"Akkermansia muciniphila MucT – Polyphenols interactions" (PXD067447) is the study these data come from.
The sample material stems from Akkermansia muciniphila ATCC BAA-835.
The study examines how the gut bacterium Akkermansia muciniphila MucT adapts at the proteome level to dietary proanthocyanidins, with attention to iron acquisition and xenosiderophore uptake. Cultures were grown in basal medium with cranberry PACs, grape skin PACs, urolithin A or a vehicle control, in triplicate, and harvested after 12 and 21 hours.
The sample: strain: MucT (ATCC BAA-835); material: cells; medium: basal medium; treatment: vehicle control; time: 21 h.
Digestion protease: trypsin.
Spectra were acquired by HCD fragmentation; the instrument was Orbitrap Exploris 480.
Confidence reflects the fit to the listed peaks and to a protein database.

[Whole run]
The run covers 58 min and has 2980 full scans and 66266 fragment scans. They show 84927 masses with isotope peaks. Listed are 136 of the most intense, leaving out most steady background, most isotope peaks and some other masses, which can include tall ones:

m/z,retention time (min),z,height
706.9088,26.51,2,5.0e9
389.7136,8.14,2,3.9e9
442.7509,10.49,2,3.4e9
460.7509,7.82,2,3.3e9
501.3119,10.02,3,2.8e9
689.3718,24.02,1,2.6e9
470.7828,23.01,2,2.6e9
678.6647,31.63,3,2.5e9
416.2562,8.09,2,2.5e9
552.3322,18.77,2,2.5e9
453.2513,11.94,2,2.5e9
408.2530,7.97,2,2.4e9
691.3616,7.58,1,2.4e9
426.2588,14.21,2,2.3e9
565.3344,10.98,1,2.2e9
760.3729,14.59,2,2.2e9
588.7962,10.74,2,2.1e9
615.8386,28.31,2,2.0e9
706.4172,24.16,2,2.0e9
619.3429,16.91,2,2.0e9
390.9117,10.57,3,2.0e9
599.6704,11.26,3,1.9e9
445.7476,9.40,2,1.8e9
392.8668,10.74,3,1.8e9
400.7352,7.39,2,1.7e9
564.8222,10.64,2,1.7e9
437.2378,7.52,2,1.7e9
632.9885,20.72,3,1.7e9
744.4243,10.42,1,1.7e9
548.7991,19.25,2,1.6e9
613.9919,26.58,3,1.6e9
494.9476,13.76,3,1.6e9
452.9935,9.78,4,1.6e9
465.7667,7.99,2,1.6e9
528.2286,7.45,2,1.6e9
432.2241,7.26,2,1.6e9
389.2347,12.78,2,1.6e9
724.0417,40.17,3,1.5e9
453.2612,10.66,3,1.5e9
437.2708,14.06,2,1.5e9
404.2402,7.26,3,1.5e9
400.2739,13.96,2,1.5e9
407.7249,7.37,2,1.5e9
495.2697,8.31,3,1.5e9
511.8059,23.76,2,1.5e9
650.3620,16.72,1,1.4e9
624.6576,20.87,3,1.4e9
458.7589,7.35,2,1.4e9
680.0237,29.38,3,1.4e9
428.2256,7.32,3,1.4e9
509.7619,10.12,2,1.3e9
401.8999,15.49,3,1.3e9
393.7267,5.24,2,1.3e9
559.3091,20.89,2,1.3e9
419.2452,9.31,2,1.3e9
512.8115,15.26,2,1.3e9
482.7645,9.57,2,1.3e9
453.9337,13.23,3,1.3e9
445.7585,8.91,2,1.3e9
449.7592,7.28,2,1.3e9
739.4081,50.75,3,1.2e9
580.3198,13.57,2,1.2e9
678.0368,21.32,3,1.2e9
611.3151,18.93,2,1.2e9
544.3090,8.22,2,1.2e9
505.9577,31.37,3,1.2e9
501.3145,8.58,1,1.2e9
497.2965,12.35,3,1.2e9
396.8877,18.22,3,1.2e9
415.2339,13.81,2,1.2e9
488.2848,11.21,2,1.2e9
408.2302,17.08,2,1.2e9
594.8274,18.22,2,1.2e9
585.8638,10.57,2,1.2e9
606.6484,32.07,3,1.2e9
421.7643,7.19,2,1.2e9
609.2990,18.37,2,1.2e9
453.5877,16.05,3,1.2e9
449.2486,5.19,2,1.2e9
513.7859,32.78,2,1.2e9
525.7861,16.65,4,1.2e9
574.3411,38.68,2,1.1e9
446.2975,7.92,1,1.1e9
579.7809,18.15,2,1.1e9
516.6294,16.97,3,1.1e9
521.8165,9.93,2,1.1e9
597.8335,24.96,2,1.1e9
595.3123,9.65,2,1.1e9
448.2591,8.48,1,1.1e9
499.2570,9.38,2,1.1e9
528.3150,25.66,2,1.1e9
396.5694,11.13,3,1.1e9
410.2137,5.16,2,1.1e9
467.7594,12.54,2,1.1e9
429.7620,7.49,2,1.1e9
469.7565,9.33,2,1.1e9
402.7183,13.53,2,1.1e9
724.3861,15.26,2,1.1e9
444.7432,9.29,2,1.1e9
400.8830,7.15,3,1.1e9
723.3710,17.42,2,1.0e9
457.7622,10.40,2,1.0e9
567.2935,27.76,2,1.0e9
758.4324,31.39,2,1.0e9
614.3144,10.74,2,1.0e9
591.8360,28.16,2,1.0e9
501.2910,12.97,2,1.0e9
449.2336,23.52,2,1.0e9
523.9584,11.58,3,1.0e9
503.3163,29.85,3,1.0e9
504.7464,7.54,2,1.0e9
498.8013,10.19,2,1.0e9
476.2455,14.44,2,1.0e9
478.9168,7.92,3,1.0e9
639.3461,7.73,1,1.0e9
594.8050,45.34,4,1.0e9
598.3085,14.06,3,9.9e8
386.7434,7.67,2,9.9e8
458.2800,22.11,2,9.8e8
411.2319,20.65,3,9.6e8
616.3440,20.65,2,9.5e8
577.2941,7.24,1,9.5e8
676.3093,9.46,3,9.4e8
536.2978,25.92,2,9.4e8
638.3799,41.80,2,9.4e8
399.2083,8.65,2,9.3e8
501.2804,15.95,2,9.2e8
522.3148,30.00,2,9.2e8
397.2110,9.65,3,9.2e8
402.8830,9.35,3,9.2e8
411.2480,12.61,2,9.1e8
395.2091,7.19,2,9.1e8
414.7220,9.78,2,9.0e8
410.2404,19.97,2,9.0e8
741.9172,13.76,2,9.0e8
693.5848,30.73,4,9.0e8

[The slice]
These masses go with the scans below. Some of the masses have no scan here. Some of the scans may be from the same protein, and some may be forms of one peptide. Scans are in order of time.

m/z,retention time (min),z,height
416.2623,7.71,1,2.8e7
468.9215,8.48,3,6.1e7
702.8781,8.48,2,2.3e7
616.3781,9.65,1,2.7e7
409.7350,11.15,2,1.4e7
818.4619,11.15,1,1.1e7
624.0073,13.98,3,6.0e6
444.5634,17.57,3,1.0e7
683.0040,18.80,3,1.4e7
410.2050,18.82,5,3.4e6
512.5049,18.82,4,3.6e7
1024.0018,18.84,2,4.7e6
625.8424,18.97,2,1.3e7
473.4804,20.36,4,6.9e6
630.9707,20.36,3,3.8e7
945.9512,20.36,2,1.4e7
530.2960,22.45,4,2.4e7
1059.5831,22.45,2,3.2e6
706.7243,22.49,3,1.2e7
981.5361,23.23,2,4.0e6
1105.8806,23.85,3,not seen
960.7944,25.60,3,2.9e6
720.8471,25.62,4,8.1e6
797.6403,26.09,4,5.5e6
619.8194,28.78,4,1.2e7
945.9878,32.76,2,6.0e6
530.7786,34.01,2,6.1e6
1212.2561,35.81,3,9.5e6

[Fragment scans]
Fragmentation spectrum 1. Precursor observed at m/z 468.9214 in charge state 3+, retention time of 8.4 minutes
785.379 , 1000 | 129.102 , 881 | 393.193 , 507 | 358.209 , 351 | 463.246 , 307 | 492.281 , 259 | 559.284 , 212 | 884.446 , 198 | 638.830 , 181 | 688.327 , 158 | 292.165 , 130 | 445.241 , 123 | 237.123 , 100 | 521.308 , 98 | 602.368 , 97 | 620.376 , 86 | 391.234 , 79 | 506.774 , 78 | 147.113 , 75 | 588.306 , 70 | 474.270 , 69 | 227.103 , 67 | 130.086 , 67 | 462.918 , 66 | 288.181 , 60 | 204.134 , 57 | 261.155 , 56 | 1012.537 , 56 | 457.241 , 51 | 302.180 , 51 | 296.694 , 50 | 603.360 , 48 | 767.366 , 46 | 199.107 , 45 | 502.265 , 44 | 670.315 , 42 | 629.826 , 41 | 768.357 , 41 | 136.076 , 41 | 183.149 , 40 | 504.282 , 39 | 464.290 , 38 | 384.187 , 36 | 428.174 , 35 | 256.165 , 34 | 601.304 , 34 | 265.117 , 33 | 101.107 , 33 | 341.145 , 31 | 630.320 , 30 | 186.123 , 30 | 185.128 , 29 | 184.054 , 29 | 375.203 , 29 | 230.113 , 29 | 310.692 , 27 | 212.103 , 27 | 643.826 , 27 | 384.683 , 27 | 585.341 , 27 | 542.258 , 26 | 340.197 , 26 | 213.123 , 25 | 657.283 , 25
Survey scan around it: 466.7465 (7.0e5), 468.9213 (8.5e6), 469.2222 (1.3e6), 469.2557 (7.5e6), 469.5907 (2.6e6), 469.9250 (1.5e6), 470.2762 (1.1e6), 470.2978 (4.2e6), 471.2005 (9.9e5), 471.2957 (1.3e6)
Rank 1: KTYKVPENSPGGK [high]
Peak assignments:
| m/z | ion |
|---|---|
| 101.107 | a1+ |
| 129.102 | y1-H2O+ |
| 130.086 | y1-NH3+ |
| 136.076 | imm Y |
| 147.113 | y1+ |
| 186.123 | y2-H2O+ |
| 199.107 | int. PE-CO |
| 204.134 | y2+ |
| 212.103 | int. PGG |
| 213.123 | b2-NH3+ |
| 227.103 | int. PE |
| 237.123 | int. TY-CO |
| 261.155 | y3+ |
| 265.117 | int. TY |
| 292.165 | int. YK |
| 302.180 | b5-NH3++ |
| 310.692 | b5++ |
| 340.197 | y4-H2O+ |
| 341.145 | int. PEN |
| 358.209 | y4+ |
| 375.203 | b3-H2O+ |
| 384.187 | y8-H2O++ |
| 384.683 | y8-NH3++ |
| 391.234 | int. YKV |
| 393.193 | y8++ |
| 428.174 | int. PENS |
| 445.241 | y5+ |
| 462.918 | precursor-H2O+++ |
| 463.246 | precursor-NH3+++ |
| 492.281 | int. TYKV |
| 504.282 | b4-NH3+ |
| 506.774 | y10++ |
| 521.308 | b4+ |
| 542.258 | y6-NH3+ |
| 559.284 | y6+ |
| 588.306 | y11++ |
| 602.368 | b5-H2O+ |
| 620.376 | b5+ |
| 629.826 | b12++ |
| 630.320 | y12-NH3++ |
| 638.830 | y12++ |
| 670.315 | y7-H2O+ |
| 688.327 | y7+ |
| 767.366 | y8-H2O+ |
| 768.357 | y8-NH3+ |
| 785.379 | y8+ |
| 884.446 | y9+ |
| 1012.537 | y10+ |

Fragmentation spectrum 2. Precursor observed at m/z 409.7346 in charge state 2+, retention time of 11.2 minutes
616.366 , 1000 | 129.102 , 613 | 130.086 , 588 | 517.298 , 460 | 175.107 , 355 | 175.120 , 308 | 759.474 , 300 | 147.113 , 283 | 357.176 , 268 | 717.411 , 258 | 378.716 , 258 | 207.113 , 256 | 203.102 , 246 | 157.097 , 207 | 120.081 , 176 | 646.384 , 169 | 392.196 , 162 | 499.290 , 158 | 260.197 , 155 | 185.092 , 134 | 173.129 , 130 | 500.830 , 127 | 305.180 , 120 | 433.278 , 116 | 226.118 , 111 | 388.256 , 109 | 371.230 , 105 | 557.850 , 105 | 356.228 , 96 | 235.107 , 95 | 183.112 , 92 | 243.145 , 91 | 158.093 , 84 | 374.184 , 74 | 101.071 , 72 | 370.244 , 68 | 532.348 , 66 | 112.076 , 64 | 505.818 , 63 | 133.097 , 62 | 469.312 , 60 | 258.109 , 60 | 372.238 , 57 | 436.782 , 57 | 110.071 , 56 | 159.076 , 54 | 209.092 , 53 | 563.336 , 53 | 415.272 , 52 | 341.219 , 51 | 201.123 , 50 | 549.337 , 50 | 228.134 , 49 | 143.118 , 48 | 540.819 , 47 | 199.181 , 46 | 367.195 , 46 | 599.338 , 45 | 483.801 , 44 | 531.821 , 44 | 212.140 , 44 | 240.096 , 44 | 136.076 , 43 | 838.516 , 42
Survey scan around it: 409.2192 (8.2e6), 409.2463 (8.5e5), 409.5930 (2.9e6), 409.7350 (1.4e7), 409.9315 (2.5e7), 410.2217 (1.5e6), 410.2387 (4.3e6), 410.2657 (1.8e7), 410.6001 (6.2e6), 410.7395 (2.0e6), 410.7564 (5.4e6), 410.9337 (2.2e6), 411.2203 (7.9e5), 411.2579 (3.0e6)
Rank 1: TTVEQLK [high]
Peak assignments:
| m/z | ion |
|---|---|
| 101.071 | imm Q |
| 129.102 | y1-H2O+ |
| 130.086 | y1-NH3+ |
| 147.113 | y1+ |
| 173.129 | int. TV-CO |
| 175.107 | a2+ |
| 183.112 | int. TV-H2O |
| 185.092 | b2-H2O+ |
| 201.123 | int. TV |
| 203.102 | b2+ |
| 240.096 | int. EQ-H2O |
| 258.109 | int. EQ |
| 260.197 | y2+ |
| 357.176 | int. VEQ |
| 370.244 | y3-H2O+ |
| 371.230 | y3-NH3+ |
| 388.256 | y3+ |
| 499.290 | y4-H2O+ |
| 517.298 | y4+ |
| 599.338 | y5-NH3+ |
| 616.366 | y5+ |
| 717.411 | y6+ |
Likely interfering peptide: INKLLNVKGTK/3 at m/z 409.93, with b2+ 228.134, y3+ 305.180, b3+ 356.228, y4+ 433.278, b4+ 469.312, y5+ 532.348, y6+ 646.384, y7+ 759.474

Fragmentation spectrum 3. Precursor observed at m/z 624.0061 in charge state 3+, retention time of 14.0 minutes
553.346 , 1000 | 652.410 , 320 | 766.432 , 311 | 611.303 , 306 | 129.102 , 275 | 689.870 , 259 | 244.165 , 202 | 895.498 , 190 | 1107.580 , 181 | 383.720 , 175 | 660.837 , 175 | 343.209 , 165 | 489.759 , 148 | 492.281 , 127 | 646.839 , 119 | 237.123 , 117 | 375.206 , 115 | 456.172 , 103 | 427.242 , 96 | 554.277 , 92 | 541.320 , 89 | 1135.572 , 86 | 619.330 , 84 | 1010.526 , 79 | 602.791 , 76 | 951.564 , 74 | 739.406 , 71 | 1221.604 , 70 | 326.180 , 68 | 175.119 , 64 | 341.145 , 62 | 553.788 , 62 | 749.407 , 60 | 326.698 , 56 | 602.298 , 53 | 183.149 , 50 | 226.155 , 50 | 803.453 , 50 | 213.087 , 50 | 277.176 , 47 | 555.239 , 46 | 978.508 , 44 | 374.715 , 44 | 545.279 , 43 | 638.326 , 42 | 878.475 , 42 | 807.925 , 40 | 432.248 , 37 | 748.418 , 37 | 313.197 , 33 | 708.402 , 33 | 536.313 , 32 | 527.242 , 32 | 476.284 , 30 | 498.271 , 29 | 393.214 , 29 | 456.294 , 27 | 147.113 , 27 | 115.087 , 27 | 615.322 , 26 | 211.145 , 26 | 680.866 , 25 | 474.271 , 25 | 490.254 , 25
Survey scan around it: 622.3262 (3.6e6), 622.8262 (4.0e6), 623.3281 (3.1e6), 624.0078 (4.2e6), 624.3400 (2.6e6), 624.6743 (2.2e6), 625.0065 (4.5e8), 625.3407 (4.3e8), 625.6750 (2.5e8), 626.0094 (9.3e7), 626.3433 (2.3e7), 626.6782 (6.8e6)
Rank 1: TYKVPENSPGGKGTPIPK [fairly high]
Peak assignments:
| m/z | ion |
|---|---|
| 129.102 | y1-H2O+ |
| 147.113 | y1+ |
| 226.155 | y2-H2O+ |
| 237.123 | a2+ |
| 244.165 | y2+ |
| 375.206 | b3-H2O+ |
| 393.214 | b3+ |
| 474.271 | b4-H2O+ |
| 476.284 | y10++ |
| 492.281 | b4+ |
| 680.866 | y14-H2O++ |
| 689.870 | y14++ |
| 739.406 | y15++ |
| 803.453 | y16++ |
| 951.564 | y10+ |

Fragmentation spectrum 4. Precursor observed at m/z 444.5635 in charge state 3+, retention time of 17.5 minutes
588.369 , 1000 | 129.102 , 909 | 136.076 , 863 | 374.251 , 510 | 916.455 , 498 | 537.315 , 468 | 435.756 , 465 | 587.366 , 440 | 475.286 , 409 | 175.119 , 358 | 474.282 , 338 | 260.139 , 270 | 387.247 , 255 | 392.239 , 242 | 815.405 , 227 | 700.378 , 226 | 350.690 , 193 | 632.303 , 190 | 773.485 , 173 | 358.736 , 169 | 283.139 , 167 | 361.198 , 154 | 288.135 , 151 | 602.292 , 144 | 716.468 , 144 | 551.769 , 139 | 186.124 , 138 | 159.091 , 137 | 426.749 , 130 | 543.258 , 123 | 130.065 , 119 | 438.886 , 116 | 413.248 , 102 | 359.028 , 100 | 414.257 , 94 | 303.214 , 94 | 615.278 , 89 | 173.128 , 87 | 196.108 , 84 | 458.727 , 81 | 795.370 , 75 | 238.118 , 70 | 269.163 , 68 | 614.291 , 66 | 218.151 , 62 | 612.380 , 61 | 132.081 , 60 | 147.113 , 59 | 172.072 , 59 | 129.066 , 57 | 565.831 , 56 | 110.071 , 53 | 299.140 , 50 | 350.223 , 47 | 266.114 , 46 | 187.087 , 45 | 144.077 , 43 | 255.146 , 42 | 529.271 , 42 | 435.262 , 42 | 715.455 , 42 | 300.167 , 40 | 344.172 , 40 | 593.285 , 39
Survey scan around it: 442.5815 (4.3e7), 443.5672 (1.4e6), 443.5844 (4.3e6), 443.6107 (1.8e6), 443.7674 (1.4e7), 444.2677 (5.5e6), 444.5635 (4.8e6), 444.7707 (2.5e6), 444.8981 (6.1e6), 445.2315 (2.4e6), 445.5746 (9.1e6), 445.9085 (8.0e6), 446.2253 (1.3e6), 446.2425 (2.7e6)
Rank 1: KTWTDYYAKR [high]
Peak assignments:
| m/z | ion |
|---|---|
| 136.076 | imm Y |
| 159.091 | imm W |
| 175.119 | y1+ |
| 269.163 | y4++ |
| 303.214 | y2+ |
| 350.690 | y5++ |
| 374.251 | y3+ |
| 438.886 | precursor-NH3+++ |
| 458.727 | y7++ |
| 537.315 | y4+ |
| 543.258 | y8-NH3++ |
| 551.769 | y8++ |
| 593.285 | y9-H2O++ |
| 602.292 | y9++ |
| 614.291 | b5-H2O+ |
| 615.278 | b5-NH3+ |
| 632.303 | b5+ |
| 700.378 | y5+ |
| 795.370 | b6+ |
| 815.405 | y6+ |
| 916.455 | y7+ |
Likely interfering peptide: NGKLIWR/2 at m/z 443.77, with b2+ 172.072, b3+ 300.167, y2+ 361.198, b4+ 413.248, y3+ 474.282, y4+ 587.366

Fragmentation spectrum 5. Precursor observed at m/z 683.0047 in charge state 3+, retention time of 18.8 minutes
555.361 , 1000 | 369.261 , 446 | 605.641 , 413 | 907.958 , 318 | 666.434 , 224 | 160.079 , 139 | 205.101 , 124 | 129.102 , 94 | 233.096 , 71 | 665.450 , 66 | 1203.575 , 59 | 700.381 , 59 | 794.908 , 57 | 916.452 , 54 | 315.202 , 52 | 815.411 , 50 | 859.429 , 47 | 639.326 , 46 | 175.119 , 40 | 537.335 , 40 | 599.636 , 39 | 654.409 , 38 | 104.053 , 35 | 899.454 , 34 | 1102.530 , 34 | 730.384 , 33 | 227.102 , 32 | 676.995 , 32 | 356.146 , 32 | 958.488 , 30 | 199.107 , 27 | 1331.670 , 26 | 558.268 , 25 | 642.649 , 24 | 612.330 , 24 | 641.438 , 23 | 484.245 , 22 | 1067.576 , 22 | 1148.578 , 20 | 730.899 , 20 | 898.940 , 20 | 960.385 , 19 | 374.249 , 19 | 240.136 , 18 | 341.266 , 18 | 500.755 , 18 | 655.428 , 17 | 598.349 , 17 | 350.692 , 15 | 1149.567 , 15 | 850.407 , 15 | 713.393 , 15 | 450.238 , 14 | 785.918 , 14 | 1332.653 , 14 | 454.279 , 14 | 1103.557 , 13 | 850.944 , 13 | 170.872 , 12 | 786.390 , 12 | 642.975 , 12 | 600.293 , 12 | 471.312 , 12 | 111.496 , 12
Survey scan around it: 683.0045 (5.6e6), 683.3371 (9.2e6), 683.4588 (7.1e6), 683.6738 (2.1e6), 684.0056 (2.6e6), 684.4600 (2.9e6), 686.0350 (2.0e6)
Compared with scan 4, the neutral mass is about 715.32 Da heavier. The peaks in common include that scan's y1+, y3+, y5+, y5++, y6+ and y7+.
Rank 1: MTPEEKKTWTDYYAKR [high]
Peak assignments:
| m/z | ion |
|---|---|
| 104.053 | imm M |
| 175.119 | y1+ |
| 205.101 | a2+ |
| 233.096 | b2+ |
| 350.692 | y5++ |
| 356.146 | int. PEE |
| 374.249 | y3+ |
| 605.641 | y14+++ |
| 639.326 | y15+++ |
| 676.995 | precursor-H2O+++ |
| 700.381 | y5+ |
| 730.384 | y11++ |
| 786.390 | y12-NH3++ |
| 794.908 | y12++ |
| 815.411 | y6+ |
| 859.429 | y13++ |
| 898.940 | y14-H2O++ |
| 899.454 | y14-NH3++ |
| 907.958 | y14++ |
| 916.452 | y7+ |
| 958.488 | y15++ |
| 1102.530 | y8+ |
| 1203.575 | y9+ |
| 1331.670 | y10+ |

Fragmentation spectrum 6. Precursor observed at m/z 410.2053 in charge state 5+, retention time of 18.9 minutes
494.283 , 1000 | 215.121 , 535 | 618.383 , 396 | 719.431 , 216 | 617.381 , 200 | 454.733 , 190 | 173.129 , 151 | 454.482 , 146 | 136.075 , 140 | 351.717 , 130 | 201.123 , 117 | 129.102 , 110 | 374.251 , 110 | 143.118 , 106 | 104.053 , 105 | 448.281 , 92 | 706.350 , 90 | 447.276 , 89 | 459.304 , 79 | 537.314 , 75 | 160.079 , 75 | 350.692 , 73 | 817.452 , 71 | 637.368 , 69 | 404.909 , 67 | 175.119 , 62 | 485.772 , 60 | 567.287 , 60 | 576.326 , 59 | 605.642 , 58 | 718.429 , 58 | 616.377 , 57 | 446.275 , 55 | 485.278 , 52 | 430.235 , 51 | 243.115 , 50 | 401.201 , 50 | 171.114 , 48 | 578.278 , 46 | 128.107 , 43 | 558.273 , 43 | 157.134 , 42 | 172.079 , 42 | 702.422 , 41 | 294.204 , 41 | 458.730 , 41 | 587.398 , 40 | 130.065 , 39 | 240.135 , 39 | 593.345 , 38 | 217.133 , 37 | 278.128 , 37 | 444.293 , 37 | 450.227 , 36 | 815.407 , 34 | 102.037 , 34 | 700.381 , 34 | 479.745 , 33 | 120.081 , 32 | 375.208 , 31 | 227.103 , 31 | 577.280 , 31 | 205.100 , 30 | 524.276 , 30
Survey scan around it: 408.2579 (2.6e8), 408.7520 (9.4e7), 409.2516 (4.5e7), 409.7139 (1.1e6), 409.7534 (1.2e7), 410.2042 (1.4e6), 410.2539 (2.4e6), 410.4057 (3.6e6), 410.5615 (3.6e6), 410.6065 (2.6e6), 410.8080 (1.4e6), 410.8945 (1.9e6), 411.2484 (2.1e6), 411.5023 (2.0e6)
The same neutral mass as scan 5, at another charge and at about the same time. The peaks in common include scan 5's y1+, y3+, y5+, y5++, y6+ and y14+++.
Rank 1: MTPEEKKTWTDYYAKR [fairly high]
Peak assignments:
| m/z | ion |
|---|---|
| 104.053 | imm M |
| 136.075 | imm Y |
| 175.119 | y1+ |
| 205.100 | a2+ |
| 350.692 | y5++ |
| 374.251 | y3+ |
| 458.730 | y7++ |
| 537.314 | y4+ |
| 605.642 | y14+++ |
| 700.381 | y5+ |
| 815.407 | y6+ |

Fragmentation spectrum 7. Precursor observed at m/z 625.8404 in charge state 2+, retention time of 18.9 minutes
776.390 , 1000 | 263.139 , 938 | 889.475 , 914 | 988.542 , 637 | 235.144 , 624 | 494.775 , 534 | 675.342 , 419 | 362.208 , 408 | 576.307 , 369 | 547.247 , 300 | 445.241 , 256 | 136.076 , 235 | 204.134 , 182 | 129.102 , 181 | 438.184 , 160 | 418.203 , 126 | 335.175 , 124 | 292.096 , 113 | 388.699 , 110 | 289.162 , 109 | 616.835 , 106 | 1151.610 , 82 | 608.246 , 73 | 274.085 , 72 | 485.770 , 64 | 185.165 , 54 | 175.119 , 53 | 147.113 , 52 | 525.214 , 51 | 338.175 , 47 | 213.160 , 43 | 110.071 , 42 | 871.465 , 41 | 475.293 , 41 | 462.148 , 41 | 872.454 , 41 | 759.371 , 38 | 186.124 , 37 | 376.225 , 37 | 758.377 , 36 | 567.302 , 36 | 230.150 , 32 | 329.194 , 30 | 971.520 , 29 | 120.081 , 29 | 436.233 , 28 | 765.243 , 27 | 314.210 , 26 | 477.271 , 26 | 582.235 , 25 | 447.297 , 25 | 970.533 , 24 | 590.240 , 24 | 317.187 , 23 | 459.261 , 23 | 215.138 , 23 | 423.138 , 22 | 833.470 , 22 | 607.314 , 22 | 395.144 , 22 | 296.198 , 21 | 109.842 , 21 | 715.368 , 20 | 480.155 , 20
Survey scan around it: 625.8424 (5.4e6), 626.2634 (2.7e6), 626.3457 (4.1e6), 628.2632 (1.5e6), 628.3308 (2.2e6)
Rank 1: TKSLVDGMKSGK [low]
Peak assignments:
| m/z | ion |
|---|---|
| 129.102 | y1-H2O+ |
| 147.113 | y1+ |
| 186.124 | y2-H2O+ |
| 204.134 | y2+ |
| 230.150 | b2+ |
| 616.835 | precursor-H2O++ |

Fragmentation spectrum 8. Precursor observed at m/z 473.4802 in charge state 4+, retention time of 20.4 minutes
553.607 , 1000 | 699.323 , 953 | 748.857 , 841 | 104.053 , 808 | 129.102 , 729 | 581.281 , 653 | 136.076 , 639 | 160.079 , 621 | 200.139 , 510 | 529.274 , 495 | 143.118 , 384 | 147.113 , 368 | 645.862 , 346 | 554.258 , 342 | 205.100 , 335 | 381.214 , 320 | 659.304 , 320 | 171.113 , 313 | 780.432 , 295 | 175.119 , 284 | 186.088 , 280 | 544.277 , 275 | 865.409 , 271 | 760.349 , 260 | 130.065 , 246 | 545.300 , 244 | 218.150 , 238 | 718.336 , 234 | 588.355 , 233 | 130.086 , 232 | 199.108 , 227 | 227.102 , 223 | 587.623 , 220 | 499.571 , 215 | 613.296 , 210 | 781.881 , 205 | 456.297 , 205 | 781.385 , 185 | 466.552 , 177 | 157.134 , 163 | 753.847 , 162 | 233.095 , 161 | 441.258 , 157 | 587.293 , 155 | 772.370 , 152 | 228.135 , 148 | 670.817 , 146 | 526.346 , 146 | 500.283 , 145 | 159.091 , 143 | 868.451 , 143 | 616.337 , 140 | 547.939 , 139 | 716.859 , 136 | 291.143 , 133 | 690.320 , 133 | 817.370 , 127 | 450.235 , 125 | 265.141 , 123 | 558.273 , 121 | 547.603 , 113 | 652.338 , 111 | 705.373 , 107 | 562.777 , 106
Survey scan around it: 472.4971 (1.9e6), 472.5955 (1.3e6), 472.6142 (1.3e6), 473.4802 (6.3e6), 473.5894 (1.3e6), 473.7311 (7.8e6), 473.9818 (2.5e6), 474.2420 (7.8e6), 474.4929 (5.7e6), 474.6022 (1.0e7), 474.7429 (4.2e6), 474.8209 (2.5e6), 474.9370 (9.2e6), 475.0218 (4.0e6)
Relative to scan 6, this peptide measures about 156.10 Da lighter. Shifted by that mass, divided by the ion's charge: that scan's y3+ to 218.150 (y2+ here), y4+ to 381.214 (y3+ here), y5+ to 544.277 (y4+ here), y6+ to 659.304 (y5+ here), y14+++ to 553.607 (y13+++ here).
Rank 1: MTPEEKKTWTDYYAK [high]
Peak assignments:
| m/z | ion |
|---|---|
| 104.053 | imm M |
| 129.102 | y1-H2O+ |
| 130.086 | y1-NH3+ |
| 136.076 | imm Y |
| 147.113 | y1+ |
| 159.091 | imm W |
| 200.139 | y2-H2O+ |
| 205.100 | a2+ |
| 218.150 | y2+ |
| 233.095 | b2+ |
| 381.214 | y3+ |
| 544.277 | y4+ |
| 553.607 | y13+++ |
| 587.293 | y14+++ |
| 587.623 | y14+++ 13C |
| 652.338 | y10++ |
| 659.304 | y5+ |
| 716.859 | y11++ |
| 760.349 | y6+ |
| 772.370 | y12-H2O++ |
| 781.385 | y12++ |
| 781.881 | y12++ 13C |

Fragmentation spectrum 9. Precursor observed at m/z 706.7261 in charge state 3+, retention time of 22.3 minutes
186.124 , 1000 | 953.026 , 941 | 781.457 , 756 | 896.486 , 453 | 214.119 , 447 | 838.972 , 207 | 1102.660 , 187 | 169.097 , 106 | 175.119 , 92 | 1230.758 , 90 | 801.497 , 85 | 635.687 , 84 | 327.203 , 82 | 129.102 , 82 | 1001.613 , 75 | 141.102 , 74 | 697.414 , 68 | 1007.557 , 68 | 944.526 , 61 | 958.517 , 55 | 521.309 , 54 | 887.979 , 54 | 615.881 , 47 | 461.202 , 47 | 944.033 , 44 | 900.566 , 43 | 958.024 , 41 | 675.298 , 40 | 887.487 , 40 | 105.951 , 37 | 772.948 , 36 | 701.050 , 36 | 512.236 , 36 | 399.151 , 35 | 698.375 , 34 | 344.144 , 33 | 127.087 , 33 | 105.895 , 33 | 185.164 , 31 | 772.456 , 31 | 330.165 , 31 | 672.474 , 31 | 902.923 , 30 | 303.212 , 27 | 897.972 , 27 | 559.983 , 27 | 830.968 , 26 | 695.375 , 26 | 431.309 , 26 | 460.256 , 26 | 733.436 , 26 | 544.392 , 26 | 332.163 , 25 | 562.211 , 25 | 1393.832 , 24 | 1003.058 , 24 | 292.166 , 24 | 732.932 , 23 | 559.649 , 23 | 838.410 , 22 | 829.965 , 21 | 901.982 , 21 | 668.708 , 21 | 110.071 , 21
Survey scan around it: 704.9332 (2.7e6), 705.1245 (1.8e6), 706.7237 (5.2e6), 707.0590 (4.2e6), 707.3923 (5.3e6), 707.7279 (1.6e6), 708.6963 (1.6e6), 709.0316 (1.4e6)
Rank 1: NVIDDPAYKTTVEQLKKR [high]
Peak assignments:
| m/z | ion |
|---|---|
| 141.102 | int. PA-CO |
| 169.097 | int. PA |
| 175.119 | y1+ |
| 186.124 | a2+ |
| 214.119 | b2+ |
| 292.166 | int. YK |
| 303.212 | y2+ |
| 327.203 | b3+ |
| 330.165 | int. TVE |
| 332.163 | int. PAY |
| 344.144 | int. IDD |
| 399.151 | int. DDPA |
| 431.309 | y3+ |
| 460.256 | int. PAYK |
| 544.392 | y4+ |
| 615.881 | y10++ |
| 635.687 | y16+++ |
| 668.708 | y17+++ |
| 697.414 | y11++ |
| 701.050 | precursor-NH3+++ |
| 732.932 | y12++ |
| 733.436 | y12++ 13C |
| 772.456 | y13-H2O++ |
| 772.948 | y13-NH3++ |
| 781.457 | y13++ |
| 801.497 | y6+ |
| 829.965 | y14-H2O++ |
| 838.972 | y14++ |
| 887.487 | y15-H2O++ |
| 887.979 | y15-NH3++ |
| 896.486 | y15++ |
| 900.566 | y7+ |
| 953.026 | y16++ |
| 1001.613 | y8+ |
| 1102.660 | y9+ |
| 1230.758 | y10+ |
| 1393.832 | y11+ |

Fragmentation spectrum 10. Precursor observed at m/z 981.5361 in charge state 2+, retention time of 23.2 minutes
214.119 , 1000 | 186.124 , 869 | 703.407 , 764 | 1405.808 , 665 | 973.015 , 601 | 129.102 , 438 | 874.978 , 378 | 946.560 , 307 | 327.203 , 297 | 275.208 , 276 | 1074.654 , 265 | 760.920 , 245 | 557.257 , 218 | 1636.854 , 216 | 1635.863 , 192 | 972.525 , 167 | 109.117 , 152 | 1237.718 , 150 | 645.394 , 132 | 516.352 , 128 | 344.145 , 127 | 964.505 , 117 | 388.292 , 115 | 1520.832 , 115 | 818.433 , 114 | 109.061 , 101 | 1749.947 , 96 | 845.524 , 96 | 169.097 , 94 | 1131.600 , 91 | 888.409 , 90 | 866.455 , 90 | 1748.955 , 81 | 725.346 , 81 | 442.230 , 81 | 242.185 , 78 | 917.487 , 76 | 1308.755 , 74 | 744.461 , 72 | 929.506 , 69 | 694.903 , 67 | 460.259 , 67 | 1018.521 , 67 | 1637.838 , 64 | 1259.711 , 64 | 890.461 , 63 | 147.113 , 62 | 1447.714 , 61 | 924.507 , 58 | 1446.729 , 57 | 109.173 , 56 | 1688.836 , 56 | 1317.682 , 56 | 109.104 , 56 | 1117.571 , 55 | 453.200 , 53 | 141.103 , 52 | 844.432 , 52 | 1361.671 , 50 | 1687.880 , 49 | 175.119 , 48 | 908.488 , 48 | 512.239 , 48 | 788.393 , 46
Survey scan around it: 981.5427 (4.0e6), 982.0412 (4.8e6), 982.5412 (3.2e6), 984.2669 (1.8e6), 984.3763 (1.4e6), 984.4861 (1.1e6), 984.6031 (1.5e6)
Against scan 9, the neutral mass is about 156.10 Da lighter. The peaks in common include that scan's b2+ and b3+. Shifted by that mass: scan 9's y2+ to 147.113 (y1+ here), y3+ to 275.208 (y2+ here), y4+ to 388.292 (y3+ here), y6+ to 645.394 (y5+ here), y7+ to 744.461 (y6+ here).
Rank 1: NVIDDPAYKTTVEQLKK [high]
Peak assignments:
| m/z | ion |
|---|---|
| 129.102 | y1-H2O+ |
| 141.103 | int. PA-CO |
| 147.113 | y1+ |
| 169.097 | int. PA |
| 186.124 | a2+ |
| 214.119 | b2+ |
| 242.185 | int. LK |
| 275.208 | y2+ |
| 327.203 | b3+ |
| 344.145 | int. IDD |
| 388.292 | y3+ |
| 442.230 | b4+ |
| 460.259 | int. PAYK |
| 516.352 | y4+ |
| 557.257 | b5+ |
| 645.394 | y5+ |
| 694.903 | y12-NH3++ |
| 703.407 | y12++ |
| 725.346 | b7+ |
| 744.461 | y6+ |
| 760.920 | y13++ |
| 818.433 | y14++ |
| 844.432 | b15++ |
| 866.455 | y15-NH3++ |
| 874.978 | y15++ |
| 888.409 | b8+ |
| 908.488 | b16++ |
| 924.507 | y16++ |
| 946.560 | y8+ |
| 972.525 | precursor-H2O++ |
| 973.015 | precursor-NH3++ |
| 1074.654 | y9+ |
| 1237.718 | y10+ |
| 1308.755 | y11+ |
| 1317.682 | b12+ |
| 1405.808 | y12+ |
| 1446.729 | b13+ |
| 1520.832 | y13+ |
| 1635.863 | y14+ |
| 1636.854 | y14+ 13C |
| 1748.955 | y15+ |
| 1749.947 | y15+ 13C |

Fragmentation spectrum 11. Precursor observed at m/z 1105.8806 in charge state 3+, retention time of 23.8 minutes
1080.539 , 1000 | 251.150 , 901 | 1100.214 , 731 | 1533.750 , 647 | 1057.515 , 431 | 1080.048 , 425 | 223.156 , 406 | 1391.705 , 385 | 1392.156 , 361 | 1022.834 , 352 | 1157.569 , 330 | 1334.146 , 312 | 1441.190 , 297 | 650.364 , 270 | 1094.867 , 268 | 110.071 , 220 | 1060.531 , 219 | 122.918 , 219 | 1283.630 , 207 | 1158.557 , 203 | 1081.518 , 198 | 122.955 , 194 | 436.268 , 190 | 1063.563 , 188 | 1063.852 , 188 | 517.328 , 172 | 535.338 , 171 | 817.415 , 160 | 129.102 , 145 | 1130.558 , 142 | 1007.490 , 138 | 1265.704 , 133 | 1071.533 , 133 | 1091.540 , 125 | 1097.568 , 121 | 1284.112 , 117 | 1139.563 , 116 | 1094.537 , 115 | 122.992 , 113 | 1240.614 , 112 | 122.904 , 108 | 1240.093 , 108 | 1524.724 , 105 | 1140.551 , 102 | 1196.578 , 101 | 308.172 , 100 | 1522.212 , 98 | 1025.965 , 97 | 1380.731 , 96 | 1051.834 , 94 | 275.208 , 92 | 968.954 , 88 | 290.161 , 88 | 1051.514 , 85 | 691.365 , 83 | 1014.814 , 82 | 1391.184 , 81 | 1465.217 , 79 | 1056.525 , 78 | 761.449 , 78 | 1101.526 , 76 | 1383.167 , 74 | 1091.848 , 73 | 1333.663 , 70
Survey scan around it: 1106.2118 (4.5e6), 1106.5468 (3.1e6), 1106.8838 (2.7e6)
Rank 1: HLGKVDTSSMTPPANFHDDYANRPEFLKK [fairly high]
Peak assignments:
| m/z | ion |
|---|---|
| 110.071 | imm H |
| 129.102 | y1-H2O+ |
| 223.156 | a2+ |
| 251.150 | b2+ |
| 275.208 | y2+ |
| 290.161 | b3-H2O+ |
| 308.172 | b3+ |
| 436.268 | b4+ |
| 517.328 | b5-H2O+ |
| 535.338 | b5+ |
| 650.364 | b6+ |
| 761.449 | y6+ |
| 1025.965 | b19++ |
| 1056.525 | b10+ |
| 1071.533 | y18-NH3++ |
| 1080.048 | y18++ |
| 1100.214 | precursor-NH3+++ |
| 1130.558 | y19++ |
| 1139.563 | b11-H2O+ |
| 1140.551 | b11-NH3+ |
| 1157.569 | b11+ |
| 1265.704 | y10+ |
| 1333.663 | y23++ |
| 1380.731 | y11+ |
| 1524.724 | y27-NH3++ |

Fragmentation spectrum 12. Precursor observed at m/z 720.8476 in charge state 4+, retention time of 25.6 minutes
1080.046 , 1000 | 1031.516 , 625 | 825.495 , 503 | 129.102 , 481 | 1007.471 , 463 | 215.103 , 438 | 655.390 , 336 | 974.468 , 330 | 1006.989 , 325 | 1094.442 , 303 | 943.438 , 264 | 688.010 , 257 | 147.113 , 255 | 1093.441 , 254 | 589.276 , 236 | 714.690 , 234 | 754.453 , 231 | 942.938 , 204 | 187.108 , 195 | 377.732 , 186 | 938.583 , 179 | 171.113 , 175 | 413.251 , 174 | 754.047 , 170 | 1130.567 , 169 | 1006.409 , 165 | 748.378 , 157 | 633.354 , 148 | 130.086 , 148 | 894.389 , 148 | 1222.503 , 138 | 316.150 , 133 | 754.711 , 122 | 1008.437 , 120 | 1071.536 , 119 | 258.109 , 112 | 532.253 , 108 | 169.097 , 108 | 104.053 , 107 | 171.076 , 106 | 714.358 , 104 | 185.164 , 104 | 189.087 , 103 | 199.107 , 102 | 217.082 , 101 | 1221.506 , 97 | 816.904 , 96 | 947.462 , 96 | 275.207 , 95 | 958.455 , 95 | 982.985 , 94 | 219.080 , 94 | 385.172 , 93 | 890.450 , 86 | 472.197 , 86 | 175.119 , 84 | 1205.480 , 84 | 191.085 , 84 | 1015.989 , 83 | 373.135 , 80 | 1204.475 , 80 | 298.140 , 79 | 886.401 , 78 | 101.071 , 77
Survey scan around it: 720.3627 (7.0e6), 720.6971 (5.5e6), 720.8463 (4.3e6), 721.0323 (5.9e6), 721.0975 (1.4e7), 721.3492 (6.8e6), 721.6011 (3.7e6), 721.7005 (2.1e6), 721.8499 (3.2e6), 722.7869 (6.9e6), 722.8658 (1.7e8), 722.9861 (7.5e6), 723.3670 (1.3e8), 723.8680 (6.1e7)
Compared with scan 11, this peptide measures about 435.26 Da lighter. Recurring here: scan 11's y2+, y18++ and y19++. Moved by the same mass: that scan's b6+ to 215.103 (b2+ here).
Rank 1: VDTSSMTPPANFHDDYANRPEFLKK [high]
Peak assignments:
| m/z | ion |
|---|---|
| 104.053 | imm M |
| 129.102 | y1-H2O+ |
| 130.086 | y1-NH3+ |
| 147.113 | y1+ |
| 169.097 | int. PA |
| 171.076 | int. TS-H2O |
| 171.113 | int. TP-CO |
| 187.108 | a2+ |
| 189.087 | int. TS |
| 191.085 | int. SM-CO |
| 199.107 | int. TP |
| 215.103 | b2+ |
| 217.082 | int. DT |
| 219.080 | int. SM |
| 275.207 | y2+ |
| 298.140 | b3-H2O+ |
| 316.150 | b3+ |
| 385.172 | b4-H2O+ |
| 472.197 | b5-H2O+ |
| 633.354 | y10++ |
| 688.010 | y17+++ |
| 748.378 | y12++ |
| 754.047 | y19+++ |
| 816.904 | y13++ |
| 890.450 | y14++ |
| 947.462 | y15++ |
| 974.468 | y16-NH3++ |
| 982.985 | y16++ |
| 1031.516 | y17++ |
| 1071.536 | y18-NH3++ |
| 1080.046 | y18++ |
| 1130.567 | y19++ |
Likely interfering peptide: RLVSGAAVALQSGNDMGPEMR/3 at m/z 720.37, with y1+ 175.119, y4+ 532.253, y5+ 589.276, b7+ 655.390, b8+ 754.453, b9+ 825.495, b10+ 938.583, y9+ 1006.409, y10+ 1093.441, y11+ 1221.506

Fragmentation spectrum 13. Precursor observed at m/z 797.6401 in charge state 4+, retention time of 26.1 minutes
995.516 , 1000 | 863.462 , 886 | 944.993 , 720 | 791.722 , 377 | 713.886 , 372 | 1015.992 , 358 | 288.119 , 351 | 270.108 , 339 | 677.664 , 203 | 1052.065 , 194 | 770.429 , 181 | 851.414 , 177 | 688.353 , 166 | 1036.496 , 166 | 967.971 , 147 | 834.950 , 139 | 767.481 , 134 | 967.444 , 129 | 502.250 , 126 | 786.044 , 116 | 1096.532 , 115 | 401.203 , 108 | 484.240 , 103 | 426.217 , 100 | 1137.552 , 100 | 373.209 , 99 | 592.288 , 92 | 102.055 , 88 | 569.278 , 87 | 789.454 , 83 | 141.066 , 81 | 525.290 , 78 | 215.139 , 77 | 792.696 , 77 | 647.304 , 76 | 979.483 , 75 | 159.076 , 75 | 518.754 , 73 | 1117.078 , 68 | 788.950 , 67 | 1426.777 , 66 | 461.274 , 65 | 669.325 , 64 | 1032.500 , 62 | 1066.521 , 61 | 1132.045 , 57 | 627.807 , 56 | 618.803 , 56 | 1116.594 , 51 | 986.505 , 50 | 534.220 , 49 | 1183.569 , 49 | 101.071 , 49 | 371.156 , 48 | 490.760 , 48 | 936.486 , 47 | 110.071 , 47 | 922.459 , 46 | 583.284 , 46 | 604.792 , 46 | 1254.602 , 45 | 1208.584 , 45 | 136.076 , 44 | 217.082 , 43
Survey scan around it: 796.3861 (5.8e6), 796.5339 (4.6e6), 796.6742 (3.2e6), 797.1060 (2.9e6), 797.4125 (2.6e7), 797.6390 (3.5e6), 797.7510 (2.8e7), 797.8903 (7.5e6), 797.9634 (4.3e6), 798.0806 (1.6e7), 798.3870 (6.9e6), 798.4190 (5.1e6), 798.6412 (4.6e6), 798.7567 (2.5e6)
Rank 1: HLGKVDTSSMTPPANFHDDYANRPEFLK [low]
Peak assignments:
| m/z | ion |
|---|---|
| 102.055 | imm E |
| 110.071 | imm H |
| 136.076 | imm Y |
| 502.250 | y12+++ |
| 618.803 | b12-H2O++ |
| 627.807 | b12++ |
| 677.664 | y17+++ |
| 789.454 | y6+ |
| 1015.992 | y17++ |
| 1066.521 | y18++ |
| 1132.045 | y19++ |
| 1254.602 | b12+ |
Likely interfering peptide: QAQEAVREAAEATGQYYVNHR/3 at m/z 797.72, with y4+ 525.290, y5+ 688.353, y6+ 851.414, y7+ 979.483, y8+ 1036.496, y9+ 1137.552, b11+ 1183.569, y10+ 1208.584

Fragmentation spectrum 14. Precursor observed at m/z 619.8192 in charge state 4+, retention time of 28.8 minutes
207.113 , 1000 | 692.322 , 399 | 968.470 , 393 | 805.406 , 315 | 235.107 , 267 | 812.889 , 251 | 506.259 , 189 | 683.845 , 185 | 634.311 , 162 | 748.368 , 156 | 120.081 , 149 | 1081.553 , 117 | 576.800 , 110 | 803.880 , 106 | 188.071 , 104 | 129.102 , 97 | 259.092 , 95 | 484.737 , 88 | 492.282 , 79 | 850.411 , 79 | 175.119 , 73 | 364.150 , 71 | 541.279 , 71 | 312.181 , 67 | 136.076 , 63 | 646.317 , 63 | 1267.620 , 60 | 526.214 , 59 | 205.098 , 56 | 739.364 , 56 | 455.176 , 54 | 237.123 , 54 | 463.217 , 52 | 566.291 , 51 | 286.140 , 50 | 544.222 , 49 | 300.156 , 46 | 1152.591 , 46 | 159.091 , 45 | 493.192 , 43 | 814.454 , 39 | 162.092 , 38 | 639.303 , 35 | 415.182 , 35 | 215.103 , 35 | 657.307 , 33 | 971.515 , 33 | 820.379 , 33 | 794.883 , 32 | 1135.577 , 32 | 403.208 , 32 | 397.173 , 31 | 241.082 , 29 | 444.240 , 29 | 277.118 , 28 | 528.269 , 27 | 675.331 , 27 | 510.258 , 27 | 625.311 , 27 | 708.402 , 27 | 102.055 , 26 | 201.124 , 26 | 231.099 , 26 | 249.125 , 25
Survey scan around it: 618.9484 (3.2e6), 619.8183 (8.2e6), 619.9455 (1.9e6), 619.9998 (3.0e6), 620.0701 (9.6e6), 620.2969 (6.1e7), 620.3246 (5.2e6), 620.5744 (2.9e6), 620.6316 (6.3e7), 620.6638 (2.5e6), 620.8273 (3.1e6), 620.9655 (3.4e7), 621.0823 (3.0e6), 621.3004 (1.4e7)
Rank 1: TYKVPENSPGGKGTPIPKFDASW [low]
Peak assignments:
| m/z | ion |
|---|---|
| 102.055 | imm E |
| 120.081 | imm F |
| 136.076 | imm Y |
| 159.091 | imm W |
| 205.098 | y1+ |
| 237.123 | a2+ |
| 492.282 | b4+ |
| 528.269 | b10-H2O++ |
| 748.368 | b15-H2O++ |
| 805.406 | b16-NH3++ |
| 850.411 | y7+ |
Likely interfering peptide: SFEEVDALYIADGHHR/3 at m/z 620.30, with y1+ 175.119, b2+ 235.107, b3+ 364.150, b4+ 493.192, y4+ 506.259, y6+ 692.322, y8+ 968.470, y9+ 1081.553, y10+ 1152.591, y11+ 1267.620

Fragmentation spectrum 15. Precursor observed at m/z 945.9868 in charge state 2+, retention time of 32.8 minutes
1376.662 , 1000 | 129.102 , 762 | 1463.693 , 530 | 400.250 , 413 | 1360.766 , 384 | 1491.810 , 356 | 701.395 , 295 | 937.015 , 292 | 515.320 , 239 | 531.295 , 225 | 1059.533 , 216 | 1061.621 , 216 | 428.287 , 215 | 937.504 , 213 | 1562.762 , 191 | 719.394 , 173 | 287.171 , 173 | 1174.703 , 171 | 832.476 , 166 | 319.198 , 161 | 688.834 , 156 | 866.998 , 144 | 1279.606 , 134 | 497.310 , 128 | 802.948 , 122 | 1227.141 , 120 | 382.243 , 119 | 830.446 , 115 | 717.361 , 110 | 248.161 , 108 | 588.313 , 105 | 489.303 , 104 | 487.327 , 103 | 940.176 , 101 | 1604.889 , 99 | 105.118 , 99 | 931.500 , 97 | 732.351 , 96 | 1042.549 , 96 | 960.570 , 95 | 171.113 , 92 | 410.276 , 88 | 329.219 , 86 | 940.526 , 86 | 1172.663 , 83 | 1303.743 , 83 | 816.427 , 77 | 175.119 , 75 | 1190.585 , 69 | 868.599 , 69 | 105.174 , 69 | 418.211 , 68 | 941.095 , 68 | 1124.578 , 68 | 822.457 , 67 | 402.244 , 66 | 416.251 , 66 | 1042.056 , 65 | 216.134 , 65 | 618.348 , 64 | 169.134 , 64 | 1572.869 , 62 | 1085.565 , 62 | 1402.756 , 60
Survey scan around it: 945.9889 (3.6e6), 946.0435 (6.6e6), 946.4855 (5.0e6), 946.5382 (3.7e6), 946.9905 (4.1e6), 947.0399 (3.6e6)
Rank 1: KSIVSPGYGWDLGELNR [high]
Peak assignments:
| m/z | ion |
|---|---|
| 175.119 | y1+ |
| 216.134 | b2+ |
| 329.219 | b3+ |
| 402.244 | y3+ |
| 410.276 | b4-H2O+ |
| 428.287 | b4+ |
| 487.327 | a5+ |
| 497.310 | b5-H2O+ |
| 515.320 | b5+ |
| 588.313 | y5+ |
| 688.834 | y12++ |
| 701.395 | y6+ |
| 732.351 | y13++ |
| 816.427 | y7+ |
| 1190.585 | b11+ |
| 1279.606 | y11+ |
| 1376.662 | y12+ |
| 1463.693 | y13+ |
| 1562.762 | y14+ |
Likely interfering peptide: SAKIMGEITKITEGIATK/2 at m/z 946.04, with y2+ 248.161, b3+ 287.171, y3+ 319.198, y5+ 489.303, b5+ 531.295, y6+ 618.348, b7+ 717.361, y7+ 719.394, b8+ 830.446, y8+ 832.476, y9+ 960.570, y10+ 1061.621, y11+ 1174.703, y12+ 1303.743, y13+ 1360.766, b13+ 1402.756, y14+ 1491.810, b15+ 1572.869, y15+ 1604.889

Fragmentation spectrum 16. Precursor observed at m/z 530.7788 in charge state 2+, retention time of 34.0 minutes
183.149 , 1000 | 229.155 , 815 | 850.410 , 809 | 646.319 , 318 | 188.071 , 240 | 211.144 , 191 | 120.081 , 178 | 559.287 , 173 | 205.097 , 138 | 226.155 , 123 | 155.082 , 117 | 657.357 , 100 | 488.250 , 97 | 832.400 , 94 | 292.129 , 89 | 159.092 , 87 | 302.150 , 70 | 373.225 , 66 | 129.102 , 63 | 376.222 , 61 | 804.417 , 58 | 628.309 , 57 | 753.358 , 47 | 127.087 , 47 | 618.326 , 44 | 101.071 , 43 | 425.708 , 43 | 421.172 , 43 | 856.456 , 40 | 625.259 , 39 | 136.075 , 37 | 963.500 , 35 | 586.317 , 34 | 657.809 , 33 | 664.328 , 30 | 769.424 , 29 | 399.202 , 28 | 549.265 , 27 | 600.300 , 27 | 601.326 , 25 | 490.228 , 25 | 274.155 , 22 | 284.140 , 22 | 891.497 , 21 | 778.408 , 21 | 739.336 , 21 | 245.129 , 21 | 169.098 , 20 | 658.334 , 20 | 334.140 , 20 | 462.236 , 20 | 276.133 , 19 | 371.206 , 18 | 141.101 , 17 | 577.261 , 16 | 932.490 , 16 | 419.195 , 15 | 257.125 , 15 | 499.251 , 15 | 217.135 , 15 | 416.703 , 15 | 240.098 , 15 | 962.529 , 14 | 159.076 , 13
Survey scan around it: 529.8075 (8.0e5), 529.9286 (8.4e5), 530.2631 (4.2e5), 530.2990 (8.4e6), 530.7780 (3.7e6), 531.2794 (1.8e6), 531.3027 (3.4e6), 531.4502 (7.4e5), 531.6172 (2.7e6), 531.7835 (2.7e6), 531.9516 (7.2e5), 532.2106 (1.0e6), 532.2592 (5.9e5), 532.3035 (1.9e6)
Rank 1: PIPKFDASW [high]
Peak assignments:
| m/z | ion |
|---|---|
| 120.081 | imm F |
| 159.076 | int. AS |
| 159.092 | imm W |
| 183.149 | a2+ |
| 205.097 | y1+ |
| 211.144 | b2+ |
| 226.155 | int. PK |
| 292.129 | y2+ |
| 334.140 | int. FDA |
| 373.225 | int. PKF |
| 416.703 | y7-H2O++ |
| 421.172 | int. FDAS |
| 425.708 | y7++ |
| 462.236 | int. KFDA |
| 488.250 | int. PKFD |
| 559.287 | int. PKFDA |
| 625.259 | y5+ |
| 646.319 | int. PKFDAS |
| 753.358 | y6+ |
| 769.424 | b7+ |
| 832.400 | y7-H2O+ |
| 850.410 | y7+ |
| 856.456 | b8+ |
| 963.500 | y8+ |

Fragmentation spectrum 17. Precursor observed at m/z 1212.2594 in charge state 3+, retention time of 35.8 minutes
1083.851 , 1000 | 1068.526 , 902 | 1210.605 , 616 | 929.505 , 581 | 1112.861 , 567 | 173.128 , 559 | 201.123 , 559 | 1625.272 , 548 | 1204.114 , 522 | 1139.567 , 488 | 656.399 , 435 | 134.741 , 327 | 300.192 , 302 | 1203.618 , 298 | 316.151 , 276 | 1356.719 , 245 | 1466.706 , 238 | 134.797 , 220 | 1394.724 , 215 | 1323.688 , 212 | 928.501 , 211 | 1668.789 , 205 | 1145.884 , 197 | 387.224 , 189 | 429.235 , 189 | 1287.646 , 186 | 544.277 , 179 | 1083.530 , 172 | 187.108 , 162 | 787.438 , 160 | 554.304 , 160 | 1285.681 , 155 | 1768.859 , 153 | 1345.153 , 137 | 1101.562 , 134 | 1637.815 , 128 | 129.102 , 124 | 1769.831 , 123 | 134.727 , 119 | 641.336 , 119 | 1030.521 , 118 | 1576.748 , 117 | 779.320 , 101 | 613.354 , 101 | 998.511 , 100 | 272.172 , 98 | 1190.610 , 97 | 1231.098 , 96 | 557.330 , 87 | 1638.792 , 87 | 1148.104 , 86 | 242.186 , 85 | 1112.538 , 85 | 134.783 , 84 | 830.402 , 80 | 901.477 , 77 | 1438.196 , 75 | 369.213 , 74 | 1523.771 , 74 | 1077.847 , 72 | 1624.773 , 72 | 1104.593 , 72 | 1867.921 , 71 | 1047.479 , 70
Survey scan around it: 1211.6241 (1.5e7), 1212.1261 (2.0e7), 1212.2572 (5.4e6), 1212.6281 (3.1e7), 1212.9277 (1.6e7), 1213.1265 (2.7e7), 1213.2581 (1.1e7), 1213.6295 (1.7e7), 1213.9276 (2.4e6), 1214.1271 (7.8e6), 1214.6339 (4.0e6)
Rank 1: SIVSPGYGWDLGELNRMTPEEKKTWTDYYAK [low]
Peak assignments:
| m/z | ion |
|---|---|
| 129.102 | y1-H2O+ |
| 173.128 | a2+ |
| 201.123 | b2+ |
| 300.192 | b3+ |
| 369.213 | b4-H2O+ |
| 387.224 | b4+ |
| 544.277 | y4+ |
| 1047.479 | y8+ |
| 1438.196 | b25++ |
| 1624.773 | y27++ |
Likely interfering peptide: TDVLKVMNEAIAAPAQMSPNAPR/2 at m/z 1212.63, with y2+ 272.172, b3+ 316.151, b4+ 429.235, y5+ 554.304, b5+ 557.330, y6+ 641.336, b6+ 656.399, b7+ 787.438, b8+ 901.477, b9+ 1030.521, y10+ 1068.526, b10+ 1101.562, y11+ 1139.567, y12+ 1210.605, b12+ 1285.681, y13+ 1323.688, b13+ 1356.719, y14+ 1394.724, y15+ 1523.771, y16+ 1637.815, y17+ 1768.859, y18+ 1867.921

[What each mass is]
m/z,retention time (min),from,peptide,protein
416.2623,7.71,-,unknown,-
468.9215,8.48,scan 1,KTYKVPENSPGGK,Sulfatase (B2UR15)
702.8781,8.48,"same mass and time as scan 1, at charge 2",KTYKVPENSPGGK,Sulfatase (B2UR15)
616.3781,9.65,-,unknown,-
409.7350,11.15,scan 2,TTVEQLK,Sulfatase (B2UR15)
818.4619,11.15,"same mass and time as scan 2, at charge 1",TTVEQLK,Sulfatase (B2UR15)
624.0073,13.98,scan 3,TYKVPENSPGGKGTPIPK,Sulfatase (B2UR15)
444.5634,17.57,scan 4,KTWTDYYAKR,Sulfatase (B2UR15)
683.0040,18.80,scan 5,MTPEEKKTWTDYYAKR,Sulfatase (B2UR15)
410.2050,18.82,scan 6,MTPEEKKTWTDYYAKR,Sulfatase (B2UR15)
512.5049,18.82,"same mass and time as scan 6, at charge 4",MTPEEKKTWTDYYAKR,Sulfatase (B2UR15)
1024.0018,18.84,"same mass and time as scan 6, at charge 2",MTPEEKKTWTDYYAKR,Sulfatase (B2UR15)
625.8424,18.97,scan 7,TKSLVDGMKSGK (only a guess),"Sulfatase (B2UR15), if the peptide is right"
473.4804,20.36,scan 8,MTPEEKKTWTDYYAK,Sulfatase (B2UR15)
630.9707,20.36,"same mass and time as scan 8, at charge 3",MTPEEKKTWTDYYAK,Sulfatase (B2UR15)
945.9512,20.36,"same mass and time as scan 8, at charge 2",MTPEEKKTWTDYYAK,Sulfatase (B2UR15)
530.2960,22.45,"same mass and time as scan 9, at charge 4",NVIDDPAYKTTVEQLKKR,Sulfatase (B2UR15)
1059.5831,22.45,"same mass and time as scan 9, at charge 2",NVIDDPAYKTTVEQLKKR,Sulfatase (B2UR15)
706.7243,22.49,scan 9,NVIDDPAYKTTVEQLKKR,Sulfatase (B2UR15)
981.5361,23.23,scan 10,NVIDDPAYKTTVEQLKK,Sulfatase (B2UR15)
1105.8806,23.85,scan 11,HLGKVDTSSMTPPANFHDDYANRPEFLKK,Sulfatase (B2UR15)
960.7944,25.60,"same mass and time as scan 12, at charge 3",VDTSSMTPPANFHDDYANRPEFLKK,Sulfatase (B2UR15)
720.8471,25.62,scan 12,VDTSSMTPPANFHDDYANRPEFLKK,Sulfatase (B2UR15)
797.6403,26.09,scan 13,HLGKVDTSSMTPPANFHDDYANRPEFLK (uncertain),"Sulfatase (B2UR15), if the peptide is right"
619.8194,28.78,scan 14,TYKVPENSPGGKGTPIPKFDASW (uncertain),"Sulfatase (B2UR15), if the peptide is right"
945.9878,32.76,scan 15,KSIVSPGYGWDLGELNR,Sulfatase (B2UR15)
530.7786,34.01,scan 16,PIPKFDASW,Sulfatase (B2UR15)
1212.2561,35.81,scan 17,SIVSPGYGWDLGELNRMTPEEKKTWTDYYAK (uncertain),"Sulfatase (B2UR15), if the peptide is right"

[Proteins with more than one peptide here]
- Scans 1, 2, 3, 4, 5, 6, 8, 9, 10, 11, 12, 15 and 16: 12 peptides of Sulfatase (Amuc_1074, B2UR15). These scans cover residues 215-243, 271-303, 506-523 and 529-552 of its 552 residues. Scans 7, 13, 14 and 17 may belong here too.